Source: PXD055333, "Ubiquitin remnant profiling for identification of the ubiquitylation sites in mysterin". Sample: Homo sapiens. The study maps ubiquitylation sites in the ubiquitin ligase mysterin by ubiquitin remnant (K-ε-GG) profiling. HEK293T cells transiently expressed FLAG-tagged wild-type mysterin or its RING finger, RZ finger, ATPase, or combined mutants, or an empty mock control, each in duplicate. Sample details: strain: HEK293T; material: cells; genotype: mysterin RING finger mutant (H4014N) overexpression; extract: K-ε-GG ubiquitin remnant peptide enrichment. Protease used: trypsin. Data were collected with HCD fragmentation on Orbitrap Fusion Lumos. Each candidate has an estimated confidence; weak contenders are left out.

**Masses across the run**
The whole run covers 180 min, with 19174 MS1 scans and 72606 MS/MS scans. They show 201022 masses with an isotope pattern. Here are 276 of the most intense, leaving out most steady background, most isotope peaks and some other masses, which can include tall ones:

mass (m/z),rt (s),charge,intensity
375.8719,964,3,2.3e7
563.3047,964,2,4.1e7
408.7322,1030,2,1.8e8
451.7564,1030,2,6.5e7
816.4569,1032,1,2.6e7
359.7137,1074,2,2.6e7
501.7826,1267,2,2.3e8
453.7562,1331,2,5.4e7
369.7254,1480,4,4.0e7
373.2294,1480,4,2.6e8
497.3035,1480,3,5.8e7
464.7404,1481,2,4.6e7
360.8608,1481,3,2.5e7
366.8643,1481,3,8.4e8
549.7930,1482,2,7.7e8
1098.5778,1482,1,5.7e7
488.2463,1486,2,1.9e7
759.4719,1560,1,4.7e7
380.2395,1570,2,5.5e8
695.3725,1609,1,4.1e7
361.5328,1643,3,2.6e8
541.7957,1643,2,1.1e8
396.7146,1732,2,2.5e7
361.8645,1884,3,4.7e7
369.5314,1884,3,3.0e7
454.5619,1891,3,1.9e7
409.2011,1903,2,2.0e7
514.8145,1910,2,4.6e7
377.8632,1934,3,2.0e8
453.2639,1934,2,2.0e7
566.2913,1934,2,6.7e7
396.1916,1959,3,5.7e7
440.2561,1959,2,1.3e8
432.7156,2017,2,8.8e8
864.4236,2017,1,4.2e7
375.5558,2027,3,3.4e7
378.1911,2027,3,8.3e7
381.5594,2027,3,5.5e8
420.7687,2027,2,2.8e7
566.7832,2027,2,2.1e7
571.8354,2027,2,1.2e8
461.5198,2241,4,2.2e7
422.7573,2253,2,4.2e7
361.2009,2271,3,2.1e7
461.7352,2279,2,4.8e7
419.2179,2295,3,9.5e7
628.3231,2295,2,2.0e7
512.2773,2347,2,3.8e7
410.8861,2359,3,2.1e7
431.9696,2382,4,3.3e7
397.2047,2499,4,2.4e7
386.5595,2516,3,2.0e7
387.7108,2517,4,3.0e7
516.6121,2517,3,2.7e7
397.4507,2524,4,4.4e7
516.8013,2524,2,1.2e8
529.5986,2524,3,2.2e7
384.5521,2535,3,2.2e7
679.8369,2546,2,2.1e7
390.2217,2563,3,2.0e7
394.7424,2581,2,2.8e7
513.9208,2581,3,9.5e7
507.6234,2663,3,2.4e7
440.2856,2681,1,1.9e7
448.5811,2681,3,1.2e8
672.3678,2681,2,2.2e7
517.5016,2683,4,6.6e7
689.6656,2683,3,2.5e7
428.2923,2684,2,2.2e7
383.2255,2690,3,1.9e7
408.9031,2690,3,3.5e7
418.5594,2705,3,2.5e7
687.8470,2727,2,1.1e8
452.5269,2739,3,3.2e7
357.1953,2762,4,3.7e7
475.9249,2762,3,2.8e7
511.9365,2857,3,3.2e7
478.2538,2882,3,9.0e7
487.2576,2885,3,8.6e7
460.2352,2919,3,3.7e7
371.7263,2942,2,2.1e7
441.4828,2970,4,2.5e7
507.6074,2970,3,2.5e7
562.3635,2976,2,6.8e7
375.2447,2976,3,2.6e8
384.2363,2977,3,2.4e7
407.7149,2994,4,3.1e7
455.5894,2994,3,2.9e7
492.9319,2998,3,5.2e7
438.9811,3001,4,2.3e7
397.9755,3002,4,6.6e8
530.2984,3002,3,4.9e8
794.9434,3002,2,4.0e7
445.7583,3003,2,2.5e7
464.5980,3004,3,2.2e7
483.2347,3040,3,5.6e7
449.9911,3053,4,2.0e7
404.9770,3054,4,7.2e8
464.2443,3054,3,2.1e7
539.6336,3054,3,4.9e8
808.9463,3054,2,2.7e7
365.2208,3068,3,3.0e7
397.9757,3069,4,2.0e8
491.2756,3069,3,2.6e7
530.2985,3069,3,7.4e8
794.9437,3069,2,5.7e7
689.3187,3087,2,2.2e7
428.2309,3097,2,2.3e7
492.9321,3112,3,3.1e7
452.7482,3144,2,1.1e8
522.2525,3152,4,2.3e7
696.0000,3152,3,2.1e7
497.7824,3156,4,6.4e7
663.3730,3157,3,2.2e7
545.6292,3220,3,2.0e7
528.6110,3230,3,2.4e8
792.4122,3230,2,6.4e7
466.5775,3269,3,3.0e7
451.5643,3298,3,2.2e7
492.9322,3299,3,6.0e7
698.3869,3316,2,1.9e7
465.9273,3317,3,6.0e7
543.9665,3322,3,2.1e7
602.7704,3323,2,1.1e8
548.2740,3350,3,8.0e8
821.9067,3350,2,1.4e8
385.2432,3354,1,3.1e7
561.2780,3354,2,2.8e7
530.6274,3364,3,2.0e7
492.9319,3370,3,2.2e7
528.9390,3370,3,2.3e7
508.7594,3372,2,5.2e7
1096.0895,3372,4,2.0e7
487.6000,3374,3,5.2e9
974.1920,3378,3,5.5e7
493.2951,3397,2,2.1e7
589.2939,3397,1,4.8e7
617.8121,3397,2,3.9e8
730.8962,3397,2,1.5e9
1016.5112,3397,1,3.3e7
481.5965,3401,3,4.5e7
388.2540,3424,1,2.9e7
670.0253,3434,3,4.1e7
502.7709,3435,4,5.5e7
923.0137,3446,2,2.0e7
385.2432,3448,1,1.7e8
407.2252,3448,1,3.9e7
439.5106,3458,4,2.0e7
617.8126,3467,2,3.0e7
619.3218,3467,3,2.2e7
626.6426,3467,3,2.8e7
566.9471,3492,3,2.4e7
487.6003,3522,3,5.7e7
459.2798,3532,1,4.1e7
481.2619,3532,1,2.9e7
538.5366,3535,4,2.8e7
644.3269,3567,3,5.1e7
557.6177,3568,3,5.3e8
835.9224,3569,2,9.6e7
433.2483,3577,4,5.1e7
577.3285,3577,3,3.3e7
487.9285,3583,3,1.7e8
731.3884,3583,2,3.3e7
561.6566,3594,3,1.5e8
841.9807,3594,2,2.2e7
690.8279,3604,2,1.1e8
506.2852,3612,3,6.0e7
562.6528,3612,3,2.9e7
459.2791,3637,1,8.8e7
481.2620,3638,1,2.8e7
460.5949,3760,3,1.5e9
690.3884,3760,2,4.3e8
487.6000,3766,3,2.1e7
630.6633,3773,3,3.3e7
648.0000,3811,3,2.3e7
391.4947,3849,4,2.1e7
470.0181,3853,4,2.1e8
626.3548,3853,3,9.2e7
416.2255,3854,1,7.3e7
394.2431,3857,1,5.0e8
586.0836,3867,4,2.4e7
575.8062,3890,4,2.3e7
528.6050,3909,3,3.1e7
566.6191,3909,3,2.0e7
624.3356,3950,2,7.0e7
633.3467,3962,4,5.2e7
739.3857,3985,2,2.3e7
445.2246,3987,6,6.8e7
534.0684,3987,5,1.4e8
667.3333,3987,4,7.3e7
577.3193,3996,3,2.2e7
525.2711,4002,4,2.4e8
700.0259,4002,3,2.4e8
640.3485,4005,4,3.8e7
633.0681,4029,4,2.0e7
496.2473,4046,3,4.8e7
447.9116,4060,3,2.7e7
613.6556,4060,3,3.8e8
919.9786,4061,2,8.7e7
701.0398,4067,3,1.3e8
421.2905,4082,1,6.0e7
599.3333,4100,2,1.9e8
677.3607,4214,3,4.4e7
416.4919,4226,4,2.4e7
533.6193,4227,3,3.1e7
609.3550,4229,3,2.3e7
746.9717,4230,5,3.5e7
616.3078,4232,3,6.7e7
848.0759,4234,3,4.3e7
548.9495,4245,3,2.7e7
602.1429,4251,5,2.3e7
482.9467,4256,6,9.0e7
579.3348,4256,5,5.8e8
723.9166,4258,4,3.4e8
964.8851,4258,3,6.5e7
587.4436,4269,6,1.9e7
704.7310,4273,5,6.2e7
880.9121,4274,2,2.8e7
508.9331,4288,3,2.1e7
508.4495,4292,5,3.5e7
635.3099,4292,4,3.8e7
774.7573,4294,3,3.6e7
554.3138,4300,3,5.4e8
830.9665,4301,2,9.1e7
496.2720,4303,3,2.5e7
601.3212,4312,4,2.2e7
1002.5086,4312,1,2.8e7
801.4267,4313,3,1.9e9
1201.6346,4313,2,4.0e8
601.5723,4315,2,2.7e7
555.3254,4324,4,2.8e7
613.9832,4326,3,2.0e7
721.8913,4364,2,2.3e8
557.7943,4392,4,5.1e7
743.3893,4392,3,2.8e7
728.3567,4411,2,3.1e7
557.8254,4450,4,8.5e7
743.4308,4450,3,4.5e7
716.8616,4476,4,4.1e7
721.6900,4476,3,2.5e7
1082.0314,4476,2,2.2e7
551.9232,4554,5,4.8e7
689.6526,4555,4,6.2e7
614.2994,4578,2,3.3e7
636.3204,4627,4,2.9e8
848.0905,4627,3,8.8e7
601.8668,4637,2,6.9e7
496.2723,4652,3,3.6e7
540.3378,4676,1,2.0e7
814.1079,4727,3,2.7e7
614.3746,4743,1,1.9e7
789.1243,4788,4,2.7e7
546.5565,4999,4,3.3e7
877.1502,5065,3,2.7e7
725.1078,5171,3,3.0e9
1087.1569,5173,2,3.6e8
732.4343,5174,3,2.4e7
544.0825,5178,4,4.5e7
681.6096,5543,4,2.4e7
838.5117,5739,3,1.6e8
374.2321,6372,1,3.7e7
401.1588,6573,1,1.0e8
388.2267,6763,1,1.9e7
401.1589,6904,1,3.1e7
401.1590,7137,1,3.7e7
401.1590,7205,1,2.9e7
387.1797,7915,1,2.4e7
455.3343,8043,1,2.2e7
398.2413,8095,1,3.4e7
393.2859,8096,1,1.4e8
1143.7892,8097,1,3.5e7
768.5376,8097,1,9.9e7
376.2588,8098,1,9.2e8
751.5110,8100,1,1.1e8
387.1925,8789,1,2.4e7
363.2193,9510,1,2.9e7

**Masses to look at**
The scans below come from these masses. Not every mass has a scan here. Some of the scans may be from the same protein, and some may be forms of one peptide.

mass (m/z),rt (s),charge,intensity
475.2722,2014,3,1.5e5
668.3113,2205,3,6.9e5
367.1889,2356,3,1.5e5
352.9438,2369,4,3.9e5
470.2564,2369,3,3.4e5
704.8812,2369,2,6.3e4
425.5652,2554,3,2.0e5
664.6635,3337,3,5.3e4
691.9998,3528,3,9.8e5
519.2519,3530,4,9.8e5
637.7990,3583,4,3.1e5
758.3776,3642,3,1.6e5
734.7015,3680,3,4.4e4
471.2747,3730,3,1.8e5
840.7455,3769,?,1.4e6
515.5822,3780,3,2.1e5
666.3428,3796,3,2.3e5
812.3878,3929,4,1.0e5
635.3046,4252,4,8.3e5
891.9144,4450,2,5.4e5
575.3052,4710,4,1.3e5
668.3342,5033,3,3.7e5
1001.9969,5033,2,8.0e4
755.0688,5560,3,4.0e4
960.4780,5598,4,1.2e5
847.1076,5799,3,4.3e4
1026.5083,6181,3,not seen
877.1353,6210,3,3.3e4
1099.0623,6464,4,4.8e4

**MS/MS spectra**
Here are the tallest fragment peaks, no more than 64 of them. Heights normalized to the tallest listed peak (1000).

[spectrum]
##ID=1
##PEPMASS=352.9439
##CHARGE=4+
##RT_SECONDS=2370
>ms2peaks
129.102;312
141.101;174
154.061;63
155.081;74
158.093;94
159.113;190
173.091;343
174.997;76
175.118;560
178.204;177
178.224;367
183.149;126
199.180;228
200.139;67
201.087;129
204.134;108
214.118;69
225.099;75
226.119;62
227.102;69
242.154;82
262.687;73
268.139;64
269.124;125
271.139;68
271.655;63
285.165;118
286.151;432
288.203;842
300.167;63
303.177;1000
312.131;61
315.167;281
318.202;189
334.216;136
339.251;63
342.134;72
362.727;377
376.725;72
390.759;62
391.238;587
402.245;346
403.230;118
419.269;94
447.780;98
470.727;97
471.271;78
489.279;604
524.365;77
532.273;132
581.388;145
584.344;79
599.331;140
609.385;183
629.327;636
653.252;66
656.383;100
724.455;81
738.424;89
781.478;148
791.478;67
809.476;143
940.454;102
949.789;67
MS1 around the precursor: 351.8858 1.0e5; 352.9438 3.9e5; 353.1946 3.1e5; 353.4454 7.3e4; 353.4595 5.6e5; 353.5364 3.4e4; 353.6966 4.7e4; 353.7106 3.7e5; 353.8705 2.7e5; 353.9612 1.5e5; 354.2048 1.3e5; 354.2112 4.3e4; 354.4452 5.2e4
Fragment matches:
158.093: y1-NH3
175.118: y1
199.180: a2
288.203: y2
312.131: SSH internal
315.167: y5^2
403.230: y3
470.727: y8^2
532.273: y4
629.327: y5
940.454: y8
Proposed sequence: LLK(gg)SSHPEDLR [0.99]

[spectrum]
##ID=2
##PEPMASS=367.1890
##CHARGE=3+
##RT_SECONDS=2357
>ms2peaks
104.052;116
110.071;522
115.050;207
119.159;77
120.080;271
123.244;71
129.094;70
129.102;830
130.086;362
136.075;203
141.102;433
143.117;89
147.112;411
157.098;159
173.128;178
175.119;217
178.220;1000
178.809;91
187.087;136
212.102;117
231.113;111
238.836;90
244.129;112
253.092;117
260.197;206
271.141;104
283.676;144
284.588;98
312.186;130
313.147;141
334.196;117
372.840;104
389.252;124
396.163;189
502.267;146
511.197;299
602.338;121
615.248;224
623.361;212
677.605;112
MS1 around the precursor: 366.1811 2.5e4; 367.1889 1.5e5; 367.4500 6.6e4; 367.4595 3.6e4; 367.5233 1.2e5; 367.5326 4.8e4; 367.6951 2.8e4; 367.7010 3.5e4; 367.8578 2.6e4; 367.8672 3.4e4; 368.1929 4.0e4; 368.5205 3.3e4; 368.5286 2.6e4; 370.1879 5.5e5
Fragment matches: none made
Proposed sequence: no reliable match

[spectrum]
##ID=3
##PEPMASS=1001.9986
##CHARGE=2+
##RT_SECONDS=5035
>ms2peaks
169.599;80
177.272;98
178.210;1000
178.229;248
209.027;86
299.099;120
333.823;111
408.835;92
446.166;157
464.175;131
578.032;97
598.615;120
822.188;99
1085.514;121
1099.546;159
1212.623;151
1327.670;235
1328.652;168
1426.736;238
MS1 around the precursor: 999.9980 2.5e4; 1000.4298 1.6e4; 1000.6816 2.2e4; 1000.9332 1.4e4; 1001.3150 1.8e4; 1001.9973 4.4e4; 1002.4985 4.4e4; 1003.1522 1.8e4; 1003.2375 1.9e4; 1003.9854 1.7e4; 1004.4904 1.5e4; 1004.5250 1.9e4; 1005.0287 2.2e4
Fragment matches:
299.099: b3-H2O
446.166: b4-H2O
464.175: b4
1099.546: y8
1212.623: y9
1327.670: y10
1426.736: y11
Proposed sequence: NDSFIVDLFQGQYK(gg)SK [0.85]

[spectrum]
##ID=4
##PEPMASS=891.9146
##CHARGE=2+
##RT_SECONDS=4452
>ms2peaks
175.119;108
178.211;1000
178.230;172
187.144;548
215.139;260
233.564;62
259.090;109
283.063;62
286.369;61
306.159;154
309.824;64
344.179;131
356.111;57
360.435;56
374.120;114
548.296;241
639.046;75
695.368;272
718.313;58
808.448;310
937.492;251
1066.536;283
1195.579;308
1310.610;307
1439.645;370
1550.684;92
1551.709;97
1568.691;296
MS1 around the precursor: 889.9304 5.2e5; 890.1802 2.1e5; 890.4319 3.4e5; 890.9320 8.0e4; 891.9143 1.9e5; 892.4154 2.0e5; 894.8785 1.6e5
Fragment matches:
175.119: y1
187.144: a2
215.139: b2
259.090: EE internal
306.159: y2
344.179: b3
356.111: EED-H2O internal
374.120: EED internal
548.296: y3
695.368: y4
808.448: y5
937.492: y6
1066.536: y7
1195.579: y8
1310.610: y9
1439.645: y10
1550.684: y11-H2O
1568.691: y11
Proposed sequence: TLEEDEEELFK(gg)MR [0.99]

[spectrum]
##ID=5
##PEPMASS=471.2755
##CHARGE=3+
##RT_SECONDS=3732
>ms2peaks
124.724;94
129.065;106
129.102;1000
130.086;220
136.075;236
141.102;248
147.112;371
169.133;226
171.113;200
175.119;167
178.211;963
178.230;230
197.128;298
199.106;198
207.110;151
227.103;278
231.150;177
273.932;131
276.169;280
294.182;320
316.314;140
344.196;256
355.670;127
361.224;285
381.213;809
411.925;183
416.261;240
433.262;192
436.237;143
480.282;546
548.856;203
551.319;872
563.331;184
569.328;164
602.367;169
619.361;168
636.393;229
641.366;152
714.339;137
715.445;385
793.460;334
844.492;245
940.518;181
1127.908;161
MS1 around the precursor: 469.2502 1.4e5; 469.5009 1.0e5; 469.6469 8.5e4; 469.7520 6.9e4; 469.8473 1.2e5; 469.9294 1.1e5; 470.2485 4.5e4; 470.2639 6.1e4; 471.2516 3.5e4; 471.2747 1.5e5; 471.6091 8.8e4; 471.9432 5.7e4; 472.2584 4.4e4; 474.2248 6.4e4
Fragment matches:
129.102: y1-H2O
130.086: y1-NH3
147.112: y1
276.169: b2
294.182: y2
344.196: FPV internal
381.213: y3
480.282: y4
551.319: y5
619.361: b5
793.460: y6
940.518: y7
Proposed sequence: KFPVFK(gg)AVSFK [0.99]

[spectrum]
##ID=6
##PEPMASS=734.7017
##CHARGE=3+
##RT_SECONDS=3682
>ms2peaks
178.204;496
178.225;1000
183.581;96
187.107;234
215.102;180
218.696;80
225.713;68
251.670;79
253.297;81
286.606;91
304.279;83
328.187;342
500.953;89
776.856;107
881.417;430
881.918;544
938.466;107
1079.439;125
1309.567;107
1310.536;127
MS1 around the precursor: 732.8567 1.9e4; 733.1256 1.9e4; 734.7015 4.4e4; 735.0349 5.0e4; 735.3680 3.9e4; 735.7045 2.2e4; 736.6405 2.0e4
Fragment matches:
187.107: a2
215.102: b2
328.187: b3
881.417: y16^2
881.918: y16^2+i
1309.567: y13
Proposed sequence: DVLLPLK(gg)SGSDSSQADQEAK [0.45]; alternatively DVLLPLKSGSDSSQADQEAK(gg) [0.15]

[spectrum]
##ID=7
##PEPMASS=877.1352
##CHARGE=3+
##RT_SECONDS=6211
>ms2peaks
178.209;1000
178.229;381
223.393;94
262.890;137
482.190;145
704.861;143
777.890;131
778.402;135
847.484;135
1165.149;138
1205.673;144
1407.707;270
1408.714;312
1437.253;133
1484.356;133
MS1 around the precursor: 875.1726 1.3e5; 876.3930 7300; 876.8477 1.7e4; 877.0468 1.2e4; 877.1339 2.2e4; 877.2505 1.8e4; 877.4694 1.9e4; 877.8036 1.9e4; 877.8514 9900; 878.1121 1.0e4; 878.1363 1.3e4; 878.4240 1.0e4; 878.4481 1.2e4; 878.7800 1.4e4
Fragment matches:
777.890: y13^2
847.484: y7
1205.673: b10-NH3
1407.707: y12
1408.714: y12+i
Proposed sequence: SLYK(gg)GLLSVFPADYNPLLFTEK [0.60]

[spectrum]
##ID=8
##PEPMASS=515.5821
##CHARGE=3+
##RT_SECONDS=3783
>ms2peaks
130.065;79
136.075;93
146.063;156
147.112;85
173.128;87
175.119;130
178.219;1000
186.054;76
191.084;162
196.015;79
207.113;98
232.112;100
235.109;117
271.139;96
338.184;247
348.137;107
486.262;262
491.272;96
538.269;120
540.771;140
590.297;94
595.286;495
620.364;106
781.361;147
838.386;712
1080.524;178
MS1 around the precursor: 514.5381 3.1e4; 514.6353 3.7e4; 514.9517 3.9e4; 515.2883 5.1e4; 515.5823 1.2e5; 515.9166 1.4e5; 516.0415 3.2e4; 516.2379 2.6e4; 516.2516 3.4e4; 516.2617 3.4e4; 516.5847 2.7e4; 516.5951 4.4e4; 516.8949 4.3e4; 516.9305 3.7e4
Fragment matches:
136.075: immonium Y
175.119: y1
191.084: a2
207.113: SF-CO internal
235.109: SF internal
338.184: y2
348.137: b3-H2O
538.269: y4
540.771: y8^2
590.297: y9^2
595.286: y5
781.361: y6
838.386: y7
1080.524: y8
Proposed sequence: MSFVK(gg)GWGAEYR [0.99]

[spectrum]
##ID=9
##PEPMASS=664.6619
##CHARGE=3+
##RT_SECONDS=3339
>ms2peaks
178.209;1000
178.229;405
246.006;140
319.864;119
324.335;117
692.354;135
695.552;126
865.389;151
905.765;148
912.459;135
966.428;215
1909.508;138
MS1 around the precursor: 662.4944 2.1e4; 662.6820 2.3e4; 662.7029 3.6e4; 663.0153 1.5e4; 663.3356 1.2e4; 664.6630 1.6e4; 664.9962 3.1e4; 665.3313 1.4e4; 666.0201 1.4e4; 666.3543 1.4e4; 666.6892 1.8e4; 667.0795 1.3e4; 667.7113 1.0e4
Fragment matches:
865.389: y7
966.428: y8
Proposed sequence: LDELEK(gg)AITTQNC(cam)NTK [0.60]

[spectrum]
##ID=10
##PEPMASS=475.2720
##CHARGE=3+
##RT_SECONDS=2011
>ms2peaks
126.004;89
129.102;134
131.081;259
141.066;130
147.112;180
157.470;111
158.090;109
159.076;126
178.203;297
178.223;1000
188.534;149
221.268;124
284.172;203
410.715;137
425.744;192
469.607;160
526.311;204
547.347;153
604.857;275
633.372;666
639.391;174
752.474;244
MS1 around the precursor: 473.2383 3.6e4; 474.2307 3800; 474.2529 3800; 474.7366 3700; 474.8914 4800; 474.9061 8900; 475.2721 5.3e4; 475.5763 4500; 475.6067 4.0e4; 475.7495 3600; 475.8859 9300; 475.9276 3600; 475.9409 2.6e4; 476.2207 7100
Fragment matches:
129.102: y1-H2O
131.081: a2
141.066: b2-H2O
147.112: y1
159.076: b2
284.172: y2
526.311: y3
547.347: y7^2
604.857: y8^2
633.372: y9^2
639.391: y4
752.474: y5
Proposed sequence: GTGDVK(gg)LLK(gg)HK [0.90]

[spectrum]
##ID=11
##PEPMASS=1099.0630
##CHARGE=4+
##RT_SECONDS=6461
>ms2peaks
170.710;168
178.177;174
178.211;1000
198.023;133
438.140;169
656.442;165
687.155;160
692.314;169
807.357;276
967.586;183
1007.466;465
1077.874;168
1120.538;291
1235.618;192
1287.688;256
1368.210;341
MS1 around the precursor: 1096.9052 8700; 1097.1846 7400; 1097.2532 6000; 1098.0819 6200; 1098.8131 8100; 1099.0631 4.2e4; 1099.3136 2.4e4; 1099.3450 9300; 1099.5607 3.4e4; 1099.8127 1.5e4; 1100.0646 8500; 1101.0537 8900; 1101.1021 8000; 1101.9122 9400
Fragment matches:
692.314: y6
807.357: y7
967.586: b9
1007.466: y9
1120.538: y10
1368.210: b24^2
Proposed sequence: K(gg)LSLLGGALPM(ox)FELVELQPSHLAC(cam)PDVLNLSLDSSDVER [0.60]

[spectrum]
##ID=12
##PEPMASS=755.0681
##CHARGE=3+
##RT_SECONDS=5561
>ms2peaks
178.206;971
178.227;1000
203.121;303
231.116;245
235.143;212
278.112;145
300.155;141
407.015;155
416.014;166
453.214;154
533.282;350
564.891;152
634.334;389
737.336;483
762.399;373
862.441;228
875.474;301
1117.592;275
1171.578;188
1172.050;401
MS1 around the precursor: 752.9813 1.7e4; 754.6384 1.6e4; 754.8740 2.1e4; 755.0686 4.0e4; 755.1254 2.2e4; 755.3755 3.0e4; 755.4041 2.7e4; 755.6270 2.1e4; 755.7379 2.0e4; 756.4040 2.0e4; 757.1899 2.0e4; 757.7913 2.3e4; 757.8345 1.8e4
Fragment matches:
203.121: a2
231.116: b2
533.282: y4
634.334: y5
762.399: y6
875.474: y7
1117.592: y9
Proposed sequence: VMENGLLFK(gg)ELLQTPNFR [0.90]

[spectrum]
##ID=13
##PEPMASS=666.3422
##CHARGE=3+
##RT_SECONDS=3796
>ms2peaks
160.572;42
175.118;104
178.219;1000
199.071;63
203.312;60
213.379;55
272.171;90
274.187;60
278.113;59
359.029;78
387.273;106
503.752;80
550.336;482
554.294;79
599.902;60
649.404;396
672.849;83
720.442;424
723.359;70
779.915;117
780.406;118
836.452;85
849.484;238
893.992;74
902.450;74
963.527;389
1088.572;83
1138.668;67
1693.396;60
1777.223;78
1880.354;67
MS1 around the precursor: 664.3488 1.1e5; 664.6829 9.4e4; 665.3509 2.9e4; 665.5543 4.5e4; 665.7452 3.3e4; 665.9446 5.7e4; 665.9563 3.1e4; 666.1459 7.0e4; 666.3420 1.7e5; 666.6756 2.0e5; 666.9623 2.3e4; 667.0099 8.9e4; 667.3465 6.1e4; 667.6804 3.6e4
Fragment matches:
175.118: y1
199.071: b2-H2O
274.187: y2
278.113: NY internal
387.273: y3
550.336: y4
554.294: b4-H2O
649.404: y5
720.442: y6
849.484: y7
963.527: y8
Proposed sequence: ESLK(gg)ANNYNEAVYLVR [0.99]

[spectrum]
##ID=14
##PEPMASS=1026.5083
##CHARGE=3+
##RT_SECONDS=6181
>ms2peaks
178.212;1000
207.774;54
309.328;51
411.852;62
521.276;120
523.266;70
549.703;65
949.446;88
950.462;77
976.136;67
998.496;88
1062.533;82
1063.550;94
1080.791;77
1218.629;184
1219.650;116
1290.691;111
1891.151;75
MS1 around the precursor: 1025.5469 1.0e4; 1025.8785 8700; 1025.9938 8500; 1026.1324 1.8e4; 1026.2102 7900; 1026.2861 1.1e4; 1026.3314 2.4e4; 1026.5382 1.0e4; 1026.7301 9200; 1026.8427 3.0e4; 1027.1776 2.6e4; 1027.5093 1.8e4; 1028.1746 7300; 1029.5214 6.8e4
Fragment matches:
521.276: y4
523.266: y9-NH3^2
949.446: y8
1062.533: y9
1218.629: y11
Proposed sequence: VGEK(gg)SAC(cam)SLESNLEGLAGVLEADLPNYK [0.60]

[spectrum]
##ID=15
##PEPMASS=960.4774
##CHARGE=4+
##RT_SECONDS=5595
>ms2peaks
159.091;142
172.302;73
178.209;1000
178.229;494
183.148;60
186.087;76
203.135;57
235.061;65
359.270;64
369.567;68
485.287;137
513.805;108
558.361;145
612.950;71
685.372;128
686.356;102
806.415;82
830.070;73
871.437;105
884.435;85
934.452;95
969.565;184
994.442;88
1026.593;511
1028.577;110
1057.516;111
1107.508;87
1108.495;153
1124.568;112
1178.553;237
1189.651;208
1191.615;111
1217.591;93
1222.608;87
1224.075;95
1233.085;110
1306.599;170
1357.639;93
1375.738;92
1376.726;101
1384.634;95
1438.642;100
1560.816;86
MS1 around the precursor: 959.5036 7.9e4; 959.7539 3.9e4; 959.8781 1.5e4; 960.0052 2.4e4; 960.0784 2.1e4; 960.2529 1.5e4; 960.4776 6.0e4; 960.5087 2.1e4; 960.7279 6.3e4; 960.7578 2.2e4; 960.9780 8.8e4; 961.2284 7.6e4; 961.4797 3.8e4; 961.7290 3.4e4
Fragment matches:
159.091: immonium W
359.270: y3
485.287: y9^2
513.805: y10^2
558.361: y5
969.565: y9
994.442: b8
1026.593: y10
1107.508: b9
1178.553: b10
1189.651: y11
1224.075: b22-NH3^2
1306.599: b11
1375.738: y12
1560.816: y14
Proposed sequence: DSYYSIHQIAQMGVGEGK(gg)SIGQWYGPNTVAQVLK [0.90]

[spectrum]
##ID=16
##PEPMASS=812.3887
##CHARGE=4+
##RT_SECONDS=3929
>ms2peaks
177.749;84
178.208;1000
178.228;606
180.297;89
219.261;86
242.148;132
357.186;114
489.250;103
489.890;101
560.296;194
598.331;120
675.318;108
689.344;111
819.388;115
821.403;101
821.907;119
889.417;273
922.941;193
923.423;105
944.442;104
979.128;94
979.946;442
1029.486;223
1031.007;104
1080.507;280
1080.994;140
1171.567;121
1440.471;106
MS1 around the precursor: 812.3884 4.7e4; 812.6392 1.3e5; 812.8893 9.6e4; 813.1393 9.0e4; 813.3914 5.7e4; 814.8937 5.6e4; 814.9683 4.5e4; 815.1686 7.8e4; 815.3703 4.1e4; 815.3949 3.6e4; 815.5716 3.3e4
Fragment matches:
242.148: b2
489.250: y3
560.296: y4
598.331: b4
689.344: y5
821.403: y14^2
821.907: y14^2+i
889.417: y7
979.946: y17^2
1029.486: y18^2
1080.507: b18^2
1171.567: b9-H2O
Proposed sequence: IQNK(gg)PYTETVDSDGRPDEVVAEEAWQR [0.90]

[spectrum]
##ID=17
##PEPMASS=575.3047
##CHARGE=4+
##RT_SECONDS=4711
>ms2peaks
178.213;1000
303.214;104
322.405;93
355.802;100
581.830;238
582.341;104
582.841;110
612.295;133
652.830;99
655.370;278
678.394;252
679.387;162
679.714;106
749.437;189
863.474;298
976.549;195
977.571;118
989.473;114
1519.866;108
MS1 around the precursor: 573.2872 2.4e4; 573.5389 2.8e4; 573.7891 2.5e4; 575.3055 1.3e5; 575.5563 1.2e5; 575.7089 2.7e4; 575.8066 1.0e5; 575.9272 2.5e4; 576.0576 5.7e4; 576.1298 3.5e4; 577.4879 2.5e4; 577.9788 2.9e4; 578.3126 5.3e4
Fragment matches:
303.214: y2
581.830: y10^2
612.295: b9^2
652.830: b10-H2O^2
655.370: y11^2
678.394: y5
749.437: y6
863.474: y7
976.549: y8
989.473: b7
Proposed sequence: K(gg)RQPDSYFSVLNAFIDRK [0.90]

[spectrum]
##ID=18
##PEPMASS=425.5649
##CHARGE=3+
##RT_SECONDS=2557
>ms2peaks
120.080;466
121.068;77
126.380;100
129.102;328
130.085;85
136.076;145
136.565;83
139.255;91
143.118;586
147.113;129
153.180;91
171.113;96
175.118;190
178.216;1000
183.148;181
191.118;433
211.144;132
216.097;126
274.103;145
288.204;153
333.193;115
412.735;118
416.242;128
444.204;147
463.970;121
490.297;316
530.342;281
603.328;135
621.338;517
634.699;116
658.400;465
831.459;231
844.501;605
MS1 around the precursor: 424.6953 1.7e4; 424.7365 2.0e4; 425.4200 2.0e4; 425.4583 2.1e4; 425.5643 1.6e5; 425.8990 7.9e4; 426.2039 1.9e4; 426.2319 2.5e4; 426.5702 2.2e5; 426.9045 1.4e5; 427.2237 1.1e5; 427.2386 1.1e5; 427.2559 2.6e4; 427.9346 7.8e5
Fragment matches:
129.102: y1-H2O
130.085: y1-NH3
143.118: a2
147.113: y1
171.113: b2
274.103: GDT internal
416.242: y6^2
444.204: b5
490.297: y3
603.328: y4-H2O
621.338: y4
831.459: y6
Proposed sequence: AVGDTPIMK(gg)TK [0.70]

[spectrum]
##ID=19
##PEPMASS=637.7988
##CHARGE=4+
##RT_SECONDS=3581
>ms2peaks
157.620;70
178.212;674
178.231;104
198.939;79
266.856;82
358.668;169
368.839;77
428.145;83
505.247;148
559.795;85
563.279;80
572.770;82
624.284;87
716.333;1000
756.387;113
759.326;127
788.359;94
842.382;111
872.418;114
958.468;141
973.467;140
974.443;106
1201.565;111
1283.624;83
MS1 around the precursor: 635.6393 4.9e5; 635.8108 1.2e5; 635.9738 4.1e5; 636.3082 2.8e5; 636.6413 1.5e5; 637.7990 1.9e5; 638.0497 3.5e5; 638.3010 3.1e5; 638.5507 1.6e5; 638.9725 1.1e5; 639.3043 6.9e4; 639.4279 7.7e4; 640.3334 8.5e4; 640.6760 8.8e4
Fragment matches:
358.668: y7^2
716.333: y7
759.326: b6
788.359: y13^2
872.418: b7
958.468: y8
973.467: b8
1201.565: b10
Proposed sequence: IC(cam)ANHYITPMM(ox)ELK(gg)PNAGSDR [0.50]; alternatively IC(cam)ANHYITPM(ox)MELK(gg)PNAGSDR [0.40]

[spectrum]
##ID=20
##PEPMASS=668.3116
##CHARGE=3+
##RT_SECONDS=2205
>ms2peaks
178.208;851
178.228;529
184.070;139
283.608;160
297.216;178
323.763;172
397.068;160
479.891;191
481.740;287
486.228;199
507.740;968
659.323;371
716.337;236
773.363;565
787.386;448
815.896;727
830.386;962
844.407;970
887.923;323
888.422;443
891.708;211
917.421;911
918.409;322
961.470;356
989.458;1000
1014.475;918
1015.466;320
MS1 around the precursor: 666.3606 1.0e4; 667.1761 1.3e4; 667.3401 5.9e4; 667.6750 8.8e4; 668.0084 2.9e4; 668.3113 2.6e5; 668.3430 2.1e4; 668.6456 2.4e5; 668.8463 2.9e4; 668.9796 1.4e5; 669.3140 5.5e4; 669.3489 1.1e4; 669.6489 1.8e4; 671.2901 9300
Fragment matches: none made
Proposed sequence: no reliable match

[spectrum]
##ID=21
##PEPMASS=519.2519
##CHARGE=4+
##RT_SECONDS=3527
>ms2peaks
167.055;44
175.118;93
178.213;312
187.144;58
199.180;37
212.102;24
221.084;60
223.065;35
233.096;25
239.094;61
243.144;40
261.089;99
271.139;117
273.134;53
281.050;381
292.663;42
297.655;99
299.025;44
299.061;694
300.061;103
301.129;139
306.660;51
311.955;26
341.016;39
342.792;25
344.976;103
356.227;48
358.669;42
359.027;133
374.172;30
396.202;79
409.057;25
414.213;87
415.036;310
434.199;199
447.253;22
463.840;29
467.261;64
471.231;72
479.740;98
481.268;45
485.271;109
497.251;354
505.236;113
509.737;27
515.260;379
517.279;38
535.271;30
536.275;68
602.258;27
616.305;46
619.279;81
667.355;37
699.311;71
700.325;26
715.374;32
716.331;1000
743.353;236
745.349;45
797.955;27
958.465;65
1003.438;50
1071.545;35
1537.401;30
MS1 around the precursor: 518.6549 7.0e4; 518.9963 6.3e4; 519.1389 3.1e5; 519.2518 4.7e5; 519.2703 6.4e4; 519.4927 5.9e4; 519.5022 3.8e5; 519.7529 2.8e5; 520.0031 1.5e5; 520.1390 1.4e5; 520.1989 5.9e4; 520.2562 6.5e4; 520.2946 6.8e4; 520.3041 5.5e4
Fragment matches:
175.118: y1
212.102: PN internal
233.096: ME-CO internal
261.089: ME internal
273.134: a2
297.655: b5-H2O^2
301.129: b2
306.660: b5^2
356.227: LK(gg) internal
358.669: y7^2
374.172: MEL internal
396.202: b3-H2O
414.213: b3
434.199: y4
467.261: ELK(gg)-H2O internal
479.740: y8^2
485.271: ELK(gg) internal
497.251: b4-H2O
505.236: y5
515.260: b4
536.275: y9^2
602.258: y6-NH3
619.279: y6
699.311: y7-NH3
716.331: y7
743.353: b6
958.465: y8
1003.438: b8
1071.545: y9
Proposed sequence: HYITPMMELK(gg)PNAGSDR [0.99]

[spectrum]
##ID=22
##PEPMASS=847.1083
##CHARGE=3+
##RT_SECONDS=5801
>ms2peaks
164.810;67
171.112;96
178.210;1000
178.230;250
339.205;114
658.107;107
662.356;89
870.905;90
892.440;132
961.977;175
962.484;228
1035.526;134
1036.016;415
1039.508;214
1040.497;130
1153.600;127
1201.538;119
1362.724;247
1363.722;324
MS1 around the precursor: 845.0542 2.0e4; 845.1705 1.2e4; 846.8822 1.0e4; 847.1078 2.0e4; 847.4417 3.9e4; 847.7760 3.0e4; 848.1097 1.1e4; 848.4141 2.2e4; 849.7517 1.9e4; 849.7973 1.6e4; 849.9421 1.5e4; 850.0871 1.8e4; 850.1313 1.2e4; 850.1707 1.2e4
Fragment matches:
171.112: b2
662.356: y5
892.440: y7
961.977: y16^2
962.484: y16^2+i
1035.526: y17^2
1039.508: y8
1362.724: y11
1363.722: y11+i
Proposed sequence: GLLSVFPADYNPLLFTEK(gg)ESGK [0.85]; alternatively GLLSVFPADYNPLLFTEKESGK(gg) [0.05]

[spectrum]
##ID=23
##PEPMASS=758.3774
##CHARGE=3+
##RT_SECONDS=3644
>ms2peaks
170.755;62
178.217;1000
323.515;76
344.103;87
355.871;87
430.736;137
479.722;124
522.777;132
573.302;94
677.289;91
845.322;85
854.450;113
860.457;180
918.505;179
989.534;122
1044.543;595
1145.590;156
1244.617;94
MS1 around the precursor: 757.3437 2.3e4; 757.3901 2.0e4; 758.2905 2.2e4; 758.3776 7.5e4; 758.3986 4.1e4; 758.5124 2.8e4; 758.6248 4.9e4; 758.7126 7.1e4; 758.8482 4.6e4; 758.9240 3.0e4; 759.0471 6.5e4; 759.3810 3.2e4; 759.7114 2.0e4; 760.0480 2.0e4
Fragment matches:
430.736: y7^2
522.777: y9^2
573.302: y10^2
860.457: y7
1044.543: y9
1145.590: y10
Proposed sequence: MDQEQAALAAVTPSPTSASK(gg)R [0.60]

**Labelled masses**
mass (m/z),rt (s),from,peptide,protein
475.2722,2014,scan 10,GTGDVK(gg)LLK(gg)HK,RANBP1
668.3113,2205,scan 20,unknown,-
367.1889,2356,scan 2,unknown,-
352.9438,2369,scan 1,LLK(gg)SSHPEDLR,GGA1
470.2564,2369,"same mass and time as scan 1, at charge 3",LLK(gg)SSHPEDLR,GGA1
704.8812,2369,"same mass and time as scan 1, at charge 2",LLK(gg)SSHPEDLR,GGA1
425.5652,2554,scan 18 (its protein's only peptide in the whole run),AVGDTPIMK(gg)TK (uncertain),"ATG12, if the peptide is right (rests on one peptide)"
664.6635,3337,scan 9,LDELEK(gg)AITTQNC(cam)NTK (uncertain),"SMAD2, if the peptide is right"
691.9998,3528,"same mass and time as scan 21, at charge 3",HYITPMMELK(gg)PNAGSDR,RANBP1
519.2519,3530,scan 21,HYITPMMELK(gg)PNAGSDR,RANBP1
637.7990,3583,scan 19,IC(cam)ANHYITPMM(ox)ELK(gg)PNAGSDR (site uncertain),RANBP1
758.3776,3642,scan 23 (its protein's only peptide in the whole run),MDQEQAALAAVTPSPTSASK(gg)R (uncertain),"CPEB1, if the peptide is right (rests on one peptide)"
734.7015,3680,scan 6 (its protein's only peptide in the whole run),DVLLPLK(gg)SGSDSSQADQEAK (only a guess),"UBE2J1, if the peptide is right (rests on one peptide)"
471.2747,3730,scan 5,KFPVFK(gg)AVSFK,CSTB
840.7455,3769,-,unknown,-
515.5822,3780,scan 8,MSFVK(gg)GWGAEYR,SMAD2 (or a close relative)
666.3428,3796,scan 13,ESLK(gg)ANNYNEAVYLVR,NCBP1
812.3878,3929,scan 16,IQNK(gg)PYTETVDSDGRPDEVVAEEAWQR,USP19
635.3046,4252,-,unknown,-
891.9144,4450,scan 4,TLEEDEEELFK(gg)MR,RANBP1
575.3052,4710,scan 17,K(gg)RQPDSYFSVLNAFIDRK,ATG4B
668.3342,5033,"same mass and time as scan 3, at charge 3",NDSFIVDLFQGQYK(gg)SK,USP19
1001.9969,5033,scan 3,NDSFIVDLFQGQYK(gg)SK,USP19
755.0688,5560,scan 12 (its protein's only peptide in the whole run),VMENGLLFK(gg)ELLQTPNFR,GPD1L (rests on one peptide)
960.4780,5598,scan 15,DSYYSIHQIAQMGVGEGK(gg)SIGQWYGPNTVAQVLK,ATG4B
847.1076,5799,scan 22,GLLSVFPADYNPLLFTEK(gg)ESGK (site uncertain),RAD54B
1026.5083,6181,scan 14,VGEK(gg)SAC(cam)SLESNLEGLAGVLEADLPNYK (uncertain),"NCBP1, if the peptide is right"
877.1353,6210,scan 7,SLYK(gg)GLLSVFPADYNPLLFTEK (uncertain),"RAD54B, if the peptide is right"
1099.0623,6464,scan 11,K(gg)LSLLGGALPM(ox)FELVELQPSHLAC(cam)PDVLNLSLDSSDVER (uncertain),"ATG4B, if the peptide is right"

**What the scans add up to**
- Scans 3 and 16: 2 peptides of Ubiquitin carboxyl-terminal hydrolase 19 (USP19, O94966). These scans cover residues 607-633 and 638-653 of its 1318 residues.
- Scans 4, 10, 19 and 21: 4 peptides of Ran-specific GTPase-activating protein (RANBP1, P43487). These scans cover residues 40-52, 71-81 and 98-118 of its 201 residues.
- Scans 15 and 17: 2 peptides of Cysteine protease ATG4B (ATG4B, Q9Y4P1). These scans cover residues 102-153 of its 393 residues. Scan 11 may belong here too.